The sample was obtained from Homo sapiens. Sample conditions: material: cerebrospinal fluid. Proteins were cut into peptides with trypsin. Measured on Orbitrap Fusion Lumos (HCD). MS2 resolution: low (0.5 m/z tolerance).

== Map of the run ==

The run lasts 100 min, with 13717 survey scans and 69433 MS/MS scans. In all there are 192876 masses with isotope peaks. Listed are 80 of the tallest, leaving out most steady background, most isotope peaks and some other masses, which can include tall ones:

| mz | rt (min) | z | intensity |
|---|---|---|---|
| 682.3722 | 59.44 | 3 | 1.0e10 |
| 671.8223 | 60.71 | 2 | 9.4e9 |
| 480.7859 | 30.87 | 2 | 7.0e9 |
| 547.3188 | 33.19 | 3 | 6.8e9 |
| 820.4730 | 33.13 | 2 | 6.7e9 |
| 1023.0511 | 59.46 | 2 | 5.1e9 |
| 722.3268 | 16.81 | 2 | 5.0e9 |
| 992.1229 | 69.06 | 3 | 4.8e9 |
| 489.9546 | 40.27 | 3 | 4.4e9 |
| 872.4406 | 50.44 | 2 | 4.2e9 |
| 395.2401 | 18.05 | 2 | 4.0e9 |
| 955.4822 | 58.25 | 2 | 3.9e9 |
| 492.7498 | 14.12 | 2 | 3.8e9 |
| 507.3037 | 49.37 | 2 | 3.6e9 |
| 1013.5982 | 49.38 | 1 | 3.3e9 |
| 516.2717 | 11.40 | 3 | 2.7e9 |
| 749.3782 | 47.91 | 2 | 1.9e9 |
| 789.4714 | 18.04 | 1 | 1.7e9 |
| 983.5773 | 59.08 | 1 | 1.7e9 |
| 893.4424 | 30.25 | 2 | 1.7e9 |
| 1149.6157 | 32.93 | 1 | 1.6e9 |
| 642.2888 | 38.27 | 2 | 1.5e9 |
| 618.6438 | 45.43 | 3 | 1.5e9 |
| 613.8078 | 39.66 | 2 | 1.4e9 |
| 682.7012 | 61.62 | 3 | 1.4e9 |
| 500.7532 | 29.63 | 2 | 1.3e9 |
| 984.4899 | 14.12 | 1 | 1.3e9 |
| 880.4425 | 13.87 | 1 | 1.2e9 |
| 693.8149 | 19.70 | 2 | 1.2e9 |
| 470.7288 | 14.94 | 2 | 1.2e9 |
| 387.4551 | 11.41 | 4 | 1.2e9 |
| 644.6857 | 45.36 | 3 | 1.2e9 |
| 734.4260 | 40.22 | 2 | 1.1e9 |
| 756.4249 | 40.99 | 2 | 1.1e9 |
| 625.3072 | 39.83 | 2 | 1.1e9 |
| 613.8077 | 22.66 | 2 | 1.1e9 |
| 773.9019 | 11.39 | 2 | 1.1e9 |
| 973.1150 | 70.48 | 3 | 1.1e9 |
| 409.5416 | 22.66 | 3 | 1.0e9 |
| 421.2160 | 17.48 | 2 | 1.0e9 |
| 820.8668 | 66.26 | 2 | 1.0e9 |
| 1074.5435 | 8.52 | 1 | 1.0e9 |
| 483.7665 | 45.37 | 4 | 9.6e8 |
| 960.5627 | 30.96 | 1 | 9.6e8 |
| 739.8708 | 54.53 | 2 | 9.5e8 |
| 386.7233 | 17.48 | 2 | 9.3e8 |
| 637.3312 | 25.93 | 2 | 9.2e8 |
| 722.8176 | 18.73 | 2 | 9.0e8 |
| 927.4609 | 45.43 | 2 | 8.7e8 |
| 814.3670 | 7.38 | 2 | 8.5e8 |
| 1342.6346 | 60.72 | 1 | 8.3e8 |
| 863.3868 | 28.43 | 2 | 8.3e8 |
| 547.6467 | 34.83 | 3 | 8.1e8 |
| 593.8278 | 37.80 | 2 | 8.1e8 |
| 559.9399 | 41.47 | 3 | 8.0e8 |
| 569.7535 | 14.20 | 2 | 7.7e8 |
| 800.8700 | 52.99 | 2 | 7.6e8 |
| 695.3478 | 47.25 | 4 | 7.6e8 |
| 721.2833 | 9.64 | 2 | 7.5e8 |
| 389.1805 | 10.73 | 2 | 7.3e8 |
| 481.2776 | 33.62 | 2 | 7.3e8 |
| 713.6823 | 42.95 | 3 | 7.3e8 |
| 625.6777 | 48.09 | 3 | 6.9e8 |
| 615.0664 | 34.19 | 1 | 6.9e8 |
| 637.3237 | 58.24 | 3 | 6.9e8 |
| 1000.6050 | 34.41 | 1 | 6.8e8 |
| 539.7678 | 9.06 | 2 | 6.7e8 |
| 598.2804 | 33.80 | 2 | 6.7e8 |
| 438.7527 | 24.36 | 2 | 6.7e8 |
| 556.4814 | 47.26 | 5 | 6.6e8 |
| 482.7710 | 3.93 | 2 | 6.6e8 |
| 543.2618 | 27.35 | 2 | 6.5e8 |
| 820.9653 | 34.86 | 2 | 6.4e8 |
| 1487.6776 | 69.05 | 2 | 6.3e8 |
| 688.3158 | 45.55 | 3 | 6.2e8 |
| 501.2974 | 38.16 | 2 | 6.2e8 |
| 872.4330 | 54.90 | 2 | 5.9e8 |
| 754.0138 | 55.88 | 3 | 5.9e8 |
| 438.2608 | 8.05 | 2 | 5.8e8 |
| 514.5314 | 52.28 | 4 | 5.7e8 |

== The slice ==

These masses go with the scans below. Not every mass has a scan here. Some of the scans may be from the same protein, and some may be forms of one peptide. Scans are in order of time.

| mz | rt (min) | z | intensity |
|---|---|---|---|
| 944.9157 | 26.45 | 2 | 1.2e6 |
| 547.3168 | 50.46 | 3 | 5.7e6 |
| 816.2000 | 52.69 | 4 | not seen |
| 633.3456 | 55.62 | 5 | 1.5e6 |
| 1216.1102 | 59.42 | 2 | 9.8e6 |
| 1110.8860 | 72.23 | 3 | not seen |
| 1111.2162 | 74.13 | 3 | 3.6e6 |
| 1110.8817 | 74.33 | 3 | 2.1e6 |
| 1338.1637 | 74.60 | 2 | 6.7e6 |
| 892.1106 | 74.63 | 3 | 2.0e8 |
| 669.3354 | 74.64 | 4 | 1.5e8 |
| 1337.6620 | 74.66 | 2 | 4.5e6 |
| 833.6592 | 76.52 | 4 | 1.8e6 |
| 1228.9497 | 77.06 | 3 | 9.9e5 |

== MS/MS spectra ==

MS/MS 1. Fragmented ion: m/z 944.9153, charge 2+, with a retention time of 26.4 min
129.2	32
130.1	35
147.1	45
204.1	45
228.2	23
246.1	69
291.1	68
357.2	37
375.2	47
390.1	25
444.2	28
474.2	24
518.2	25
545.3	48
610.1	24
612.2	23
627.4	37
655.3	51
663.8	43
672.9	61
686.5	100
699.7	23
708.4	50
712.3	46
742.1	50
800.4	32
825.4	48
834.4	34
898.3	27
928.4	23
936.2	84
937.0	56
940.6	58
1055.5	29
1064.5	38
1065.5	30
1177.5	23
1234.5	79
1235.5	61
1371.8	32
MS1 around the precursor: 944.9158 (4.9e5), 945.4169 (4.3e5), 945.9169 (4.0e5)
Peaks accounted for: none
Match: no reliable match

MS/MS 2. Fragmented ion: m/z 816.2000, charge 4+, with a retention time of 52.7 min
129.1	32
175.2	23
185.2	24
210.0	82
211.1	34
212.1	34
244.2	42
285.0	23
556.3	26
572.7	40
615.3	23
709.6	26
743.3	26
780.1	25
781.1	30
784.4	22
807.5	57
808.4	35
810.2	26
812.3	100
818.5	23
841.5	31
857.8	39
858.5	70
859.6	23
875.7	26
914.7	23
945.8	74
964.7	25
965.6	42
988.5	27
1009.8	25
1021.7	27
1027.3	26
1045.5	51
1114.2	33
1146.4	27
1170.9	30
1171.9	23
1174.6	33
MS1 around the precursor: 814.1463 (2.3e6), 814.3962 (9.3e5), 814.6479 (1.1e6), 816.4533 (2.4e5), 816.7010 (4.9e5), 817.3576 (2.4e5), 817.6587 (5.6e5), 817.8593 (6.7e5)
Peaks accounted for: {"y1 +R": 175.2, "y6": 709.6, "y15++": 914.7, "y17++ +LT": 1021.7, "y20++ +GGA": 1114.2, "y20+++": 743.3, "y21++ +L": 1170.9, "y21+++": 781.1, "y24+++ +QGV": 875.7, "y26+++ +PL": 945.8, "b2 +IA": 185.2}
Match: IAGDAPLQGVLGGALTIPCHVHYLRPPPSRR
Posterior probability: 90%
Protein: Brevican core protein (BCAN, Q96GW7)

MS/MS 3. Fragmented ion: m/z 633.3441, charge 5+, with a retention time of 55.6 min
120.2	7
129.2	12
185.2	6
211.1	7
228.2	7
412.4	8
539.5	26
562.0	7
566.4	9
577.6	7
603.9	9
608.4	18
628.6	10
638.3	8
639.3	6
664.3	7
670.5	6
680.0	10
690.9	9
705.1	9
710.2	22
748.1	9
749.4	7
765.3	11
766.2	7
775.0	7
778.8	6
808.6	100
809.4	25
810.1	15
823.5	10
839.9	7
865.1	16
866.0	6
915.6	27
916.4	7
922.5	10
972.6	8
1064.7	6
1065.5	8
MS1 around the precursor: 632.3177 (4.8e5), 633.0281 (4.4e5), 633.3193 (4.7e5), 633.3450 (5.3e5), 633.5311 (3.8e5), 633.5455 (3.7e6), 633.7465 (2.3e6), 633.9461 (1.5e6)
Compared with scan 2, this peptide measures about 99.09 Da lighter. Shared peaks include that scan's b2. Moved by the same mass, divided by the ion's charge: scan 2's y20+++ to 710.2 (y19+++ here), y21+++ to 748.1 (y20+++ here).
Peaks accounted for: {"y9++": 562.0, "y11++ +HV": 680.0, "y13++ +PC[+57.0215]": 808.6, "y15++ +TI": 915.6, "y19+++": 710.2, "y20+++ +L": 748.1, "b2 +IA": 185.2, "b7": 638.3, "b9 +QG": 823.5, "b10 +V": 922.5, "b8-NH3": 749.4, "y14++ or b25-H2O+++": 865.1}
Match: IAGDAPLQGVLGGALTIPC[+57.0215]HVHYLRPPPSR
Posterior probability: 90%
Protein: Brevican core protein (BCAN, Q96GW7)

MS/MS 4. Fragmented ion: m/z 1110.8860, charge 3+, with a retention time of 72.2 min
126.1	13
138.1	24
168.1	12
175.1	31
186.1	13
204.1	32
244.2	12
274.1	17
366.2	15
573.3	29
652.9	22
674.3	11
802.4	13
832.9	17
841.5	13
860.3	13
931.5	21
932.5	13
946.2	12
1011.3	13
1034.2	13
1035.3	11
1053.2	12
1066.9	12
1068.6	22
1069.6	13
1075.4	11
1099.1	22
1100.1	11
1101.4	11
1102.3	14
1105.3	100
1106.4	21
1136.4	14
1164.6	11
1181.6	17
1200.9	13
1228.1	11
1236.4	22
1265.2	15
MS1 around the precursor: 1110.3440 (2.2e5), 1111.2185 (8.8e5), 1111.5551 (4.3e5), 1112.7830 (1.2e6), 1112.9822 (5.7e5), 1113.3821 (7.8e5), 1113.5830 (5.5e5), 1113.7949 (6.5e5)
Peaks accounted for: {"y1 +R": 175.1, "y5": 573.3, "y6 +T": 674.3, "y7 +K": 802.4, "y8 +E": 931.5, "y9 +H": 1068.6, "y10 +L": 1181.6, "y14++": 841.5, "b7": 860.3, "b9 +YL": 1136.4, "b18++": 1075.4, "y10-NH3": 1164.6, "y8 iso1": 932.5, "y9 iso1": 1069.6}
Match: RMPC[+57.0215]AEDYLSVVLNQLC[+57.0215]VLHEKTPVSDR with an M+1 precursor
Posterior probability: 40%
Runners-up: RMPC[+57.0215]AEDYLSVVLN[+0.9840]QLC[+57.0215]VLHEKTPVSDR (35%); RMPC[+57.0215]AEDYLSVVLNQ[+0.9840]LC[+57.0215]VLHEKTPVSDR (10%)
Protein: Albumin (ALB, P02768)

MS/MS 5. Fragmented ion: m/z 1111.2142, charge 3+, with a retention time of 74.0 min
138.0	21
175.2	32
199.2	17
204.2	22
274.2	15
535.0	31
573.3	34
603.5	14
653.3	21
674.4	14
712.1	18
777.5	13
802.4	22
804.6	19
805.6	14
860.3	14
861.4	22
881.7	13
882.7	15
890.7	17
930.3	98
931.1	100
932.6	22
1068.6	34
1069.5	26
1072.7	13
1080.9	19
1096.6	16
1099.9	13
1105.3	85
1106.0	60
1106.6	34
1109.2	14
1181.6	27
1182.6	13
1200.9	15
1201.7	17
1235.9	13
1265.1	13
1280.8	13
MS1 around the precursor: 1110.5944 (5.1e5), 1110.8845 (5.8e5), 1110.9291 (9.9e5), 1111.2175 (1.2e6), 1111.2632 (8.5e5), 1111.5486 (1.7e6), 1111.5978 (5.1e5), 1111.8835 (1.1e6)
Peaks accounted for: {"y1 +R": 175.2, "y5": 573.3, "y6 +T": 674.4, "y7 +K": 802.4, "y8 +E": 931.1, "y9 +H": 1068.6, "y9++": 535.0, "y10 +L": 1181.6, "y11 +V": 1280.8, "y13++ +LC[+57.0215]": 777.5, "b7": 860.3, "b20++": 1200.9, "b21++ +E": 1265.1, "y9 iso1": 1069.5, "y10 iso1": 1182.6}
Match: RMPC[+57.0215]AEDYLSVVLN[+0.9840]QLC[+57.0215]VLHEKTPVSDR with an M+1 precursor
Posterior probability: 60%
Runners-up: RMPC[+57.0215]AEDYLSVVLNQ[+0.9840]LC[+57.0215]VLHEKTPVSDR with an M+1 precursor (25%)
Protein: Albumin (ALB, P02768)

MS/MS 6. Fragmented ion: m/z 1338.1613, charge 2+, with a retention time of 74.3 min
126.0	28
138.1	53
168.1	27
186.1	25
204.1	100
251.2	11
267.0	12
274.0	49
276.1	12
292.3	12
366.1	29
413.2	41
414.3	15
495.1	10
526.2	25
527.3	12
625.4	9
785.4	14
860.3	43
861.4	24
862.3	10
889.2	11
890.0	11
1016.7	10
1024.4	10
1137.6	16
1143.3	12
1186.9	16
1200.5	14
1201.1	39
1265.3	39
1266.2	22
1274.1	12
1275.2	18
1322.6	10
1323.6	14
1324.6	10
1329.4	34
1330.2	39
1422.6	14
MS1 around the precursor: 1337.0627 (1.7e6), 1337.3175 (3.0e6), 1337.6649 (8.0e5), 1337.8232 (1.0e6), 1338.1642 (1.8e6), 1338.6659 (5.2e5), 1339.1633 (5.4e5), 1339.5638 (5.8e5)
Peaks accounted for: none
Match: none found

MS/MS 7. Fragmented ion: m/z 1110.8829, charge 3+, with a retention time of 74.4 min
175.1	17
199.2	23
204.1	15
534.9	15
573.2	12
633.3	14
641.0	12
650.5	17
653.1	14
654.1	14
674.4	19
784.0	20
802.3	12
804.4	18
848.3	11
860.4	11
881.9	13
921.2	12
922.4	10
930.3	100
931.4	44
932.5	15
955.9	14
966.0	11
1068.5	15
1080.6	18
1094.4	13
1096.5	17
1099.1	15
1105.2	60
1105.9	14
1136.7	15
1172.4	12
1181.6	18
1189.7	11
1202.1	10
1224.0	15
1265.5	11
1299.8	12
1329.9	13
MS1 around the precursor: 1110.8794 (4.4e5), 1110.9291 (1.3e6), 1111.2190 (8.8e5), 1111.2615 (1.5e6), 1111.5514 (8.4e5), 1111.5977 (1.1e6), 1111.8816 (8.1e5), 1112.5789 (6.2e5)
Peaks accounted for: {"y1 +R": 175.1, "y5": 573.2, "y6 +T": 674.4, "y7 +K": 802.3, "y9 +HE": 1068.5, "y9++": 534.9, "y10 +L": 1181.6, "y11++ +V": 641.0, "y16++": 955.9, "b7": 860.4, "b9 +YL": 1136.7, "b21++": 1265.5, "prec-H2O+++": 1105.2}
Match: RMPC[+57.0215]AEDYLSVVLNQ[+0.9840]LC[+57.0215]VLHEKTPVSDR
Posterior probability: 30%
Runners-up: RMPC[+57.0215]AEDYLSVVLNQLC[+57.0215]VLHEKTPVSDR with an M+1 precursor (30%); RMPC[+57.0215]AEDYLSVVLN[+0.9840]QLC[+57.0215]VLHEKTPVSDR (20%)
Protein: Albumin (ALB, P02768)

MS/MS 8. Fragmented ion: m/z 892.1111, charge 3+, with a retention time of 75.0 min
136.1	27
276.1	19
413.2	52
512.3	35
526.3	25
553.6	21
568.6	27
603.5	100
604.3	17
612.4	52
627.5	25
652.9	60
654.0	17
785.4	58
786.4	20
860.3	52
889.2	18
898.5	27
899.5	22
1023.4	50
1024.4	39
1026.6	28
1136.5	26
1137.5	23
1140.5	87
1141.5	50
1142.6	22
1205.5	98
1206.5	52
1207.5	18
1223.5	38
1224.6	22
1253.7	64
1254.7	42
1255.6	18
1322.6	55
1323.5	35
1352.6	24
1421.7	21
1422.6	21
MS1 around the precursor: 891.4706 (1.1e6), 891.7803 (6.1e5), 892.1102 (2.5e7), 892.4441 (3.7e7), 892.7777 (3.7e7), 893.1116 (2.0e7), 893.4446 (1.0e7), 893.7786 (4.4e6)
Peaks accounted for: {"y2 +EK": 276.1, "y3 +H": 413.2, "y4 +L": 526.3, "y6 +C[+57.0215]V": 785.4, "y7 +L": 898.5, "y8 +Q": 1026.6, "y9 +N": 1140.5, "y10 +L": 1253.7, "y10++": 627.5, "y11 +V": 1352.6, "b7": 860.3, "b8 +Y": 1023.4, "b8++": 512.3, "b9 +L": 1136.5, "b9++": 568.6, "b10 +S": 1223.5, "b10++": 612.4, "b11 +V": 1322.6, "b12 +V": 1421.7, "b15++ +LNQ": 889.2, "b10-H2O": 1205.5, "b11-H2O++": 652.9, "Y immonium": 136.1, "y6 iso1": 786.4, "b8 iso1": 1024.4, "b9 iso1": 1137.5, "y9 iso1": 1141.5, "b10-H2O iso1": 1206.5, "b10 iso1": 1224.6, "y10 iso1": 1254.7, "b11 iso1": 1323.5, "b12 iso1": 1422.6}
Match: RMPC[+57.0215]AEDYLSVVLNQLC[+57.0215]VLHEK
Posterior probability: 99%
Protein: Albumin (ALB, P02768)

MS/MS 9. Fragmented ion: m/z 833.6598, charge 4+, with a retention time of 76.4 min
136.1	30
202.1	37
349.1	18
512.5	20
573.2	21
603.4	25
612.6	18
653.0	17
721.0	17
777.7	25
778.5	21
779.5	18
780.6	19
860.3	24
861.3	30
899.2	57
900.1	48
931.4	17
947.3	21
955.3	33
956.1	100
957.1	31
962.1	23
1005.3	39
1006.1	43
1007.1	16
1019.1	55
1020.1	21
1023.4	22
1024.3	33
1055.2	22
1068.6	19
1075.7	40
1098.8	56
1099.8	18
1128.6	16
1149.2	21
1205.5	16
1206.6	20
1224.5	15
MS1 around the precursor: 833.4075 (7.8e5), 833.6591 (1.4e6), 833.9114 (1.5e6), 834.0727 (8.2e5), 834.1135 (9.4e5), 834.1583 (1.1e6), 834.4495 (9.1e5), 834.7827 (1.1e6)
Relative to scan 8, this peptide measures about 657.30 Da heavier. The peaks in common include that scan's b7, b8, b8++ and b10++. Moved by the same mass, divided by the ion's charge: scan 8's y10++ to 956.1 (y16++ here).
Peaks accounted for: {"y5": 573.2, "y8 +EKT": 931.4, "y9 +H": 1068.6, "y12++ +C[+57.0215]VL": 721.0, "y13++ +L": 777.7, "y15++ +N[+0.9840]Q[+0.9840]": 899.2, "y16++ +L": 956.1, "y18++ +VV": 1055.2, "y19++ +S": 1098.8, "b7": 860.3, "b8 +Y": 1023.4, "b8++": 512.5, "b10++ +LS": 612.6, "b18++": 1075.7, "b10-H2O": 1205.5, "b10-NH3": 1206.6, "y17++ or b8-H2O": 1005.3, "Y immonium": 136.1}
Match: RMPC[+57.0215]AEDYLSVVLN[+0.9840]Q[+0.9840]LC[+57.0215]VLHEKTPVSDR
Posterior probability: 60%
Runners-up: RMPC[+57.0215]AEDYLSVVLN[+0.9840]QLC[+57.0215]VLHEKTPVSDR with an M+1 precursor (5%)
Either deamidation, or the instrument picked a heavier isotope.
Protein: Albumin (ALB, P02768), if the peptide is right

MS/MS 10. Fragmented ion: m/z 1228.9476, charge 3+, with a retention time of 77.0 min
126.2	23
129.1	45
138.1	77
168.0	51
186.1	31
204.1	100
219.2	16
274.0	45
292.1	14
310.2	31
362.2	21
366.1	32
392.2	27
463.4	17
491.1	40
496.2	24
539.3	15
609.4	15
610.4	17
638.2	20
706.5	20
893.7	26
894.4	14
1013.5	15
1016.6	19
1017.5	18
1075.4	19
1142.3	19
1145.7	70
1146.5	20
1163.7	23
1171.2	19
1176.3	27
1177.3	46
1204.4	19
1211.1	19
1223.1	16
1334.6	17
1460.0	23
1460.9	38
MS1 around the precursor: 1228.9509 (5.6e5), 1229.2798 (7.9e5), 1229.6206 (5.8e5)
Peaks accounted for: {"y2 +YK": 310.2, "y4 +GE": 496.2, "y5 +L": 609.4, "y8 +FEQ": 1013.5, "y19++": 1176.3, "y24++": 1460.0, "b3 +VFD": 362.2, "b4 +E": 491.1, "b5 +F": 638.2, "b9": 1075.4, "y1-H2O": 129.1, "y2-H2O": 292.1, "b15++ or y14++": 893.7}
Match: VFDEFKPLVEEPQNLIKQNC[+57.0215]ELFEQLGEYK with an M+1 precursor
Posterior probability: 85%
Protein: Albumin (ALB, P02768)

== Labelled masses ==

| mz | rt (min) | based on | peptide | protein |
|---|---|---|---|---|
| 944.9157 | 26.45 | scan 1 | unlabelled | - |
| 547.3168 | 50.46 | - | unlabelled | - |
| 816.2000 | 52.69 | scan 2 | IAGDAPLQGVLGGALTIPCHVHYLRPPPSRR | BCAN |
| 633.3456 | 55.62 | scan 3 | IAGDAPLQGVLGGALTIPC[+57.0215]HVHYLRPPPSR | BCAN |
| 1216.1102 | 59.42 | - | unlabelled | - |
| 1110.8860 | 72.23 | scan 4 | RMPC[+57.0215]AEDYLSVVLNQLC[+57.0215]VLHEKTPVSDR with an M+1 precursor (modification uncertain) | ALB |
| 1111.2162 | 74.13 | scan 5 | RMPC[+57.0215]AEDYLSVVLN[+0.9840]QLC[+57.0215]VLHEKTPVSDR with an M+1 precursor (uncertain) | ALB |
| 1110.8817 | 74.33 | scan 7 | RMPC[+57.0215]AEDYLSVVLNQ[+0.9840]LC[+57.0215]VLHEKTPVSDR (modification uncertain) | ALB |
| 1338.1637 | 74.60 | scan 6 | unlabelled | - |
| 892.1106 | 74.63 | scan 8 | RMPC[+57.0215]AEDYLSVVLNQLC[+57.0215]VLHEK | ALB |
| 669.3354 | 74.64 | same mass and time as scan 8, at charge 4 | RMPC[+57.0215]AEDYLSVVLNQLC[+57.0215]VLHEK | ALB |
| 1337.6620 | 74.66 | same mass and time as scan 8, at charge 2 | RMPC[+57.0215]AEDYLSVVLNQLC[+57.0215]VLHEK | ALB |
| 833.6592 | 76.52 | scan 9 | RMPC[+57.0215]AEDYLSVVLN[+0.9840]Q[+0.9840]LC[+57.0215]VLHEKTPVSDR (uncertain) | ALB, if the peptide is right |
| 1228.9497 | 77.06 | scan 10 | VFDEFKPLVEEPQNLIKQNC[+57.0215]ELFEQLGEYK with an M+1 precursor | ALB |

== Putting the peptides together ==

- Scans 2 and 3: 2 peptides of Brevican core protein (BCAN, Q96GW7). These scans cover residues 39-69 of its 911 residues.
- Scans 4, 5, 7, 8 and 10: 3 peptides of Albumin (ALB, P02768). These scans cover residues 397-426 and 469-496 of its 609 residues. Scan 9 may belong here too.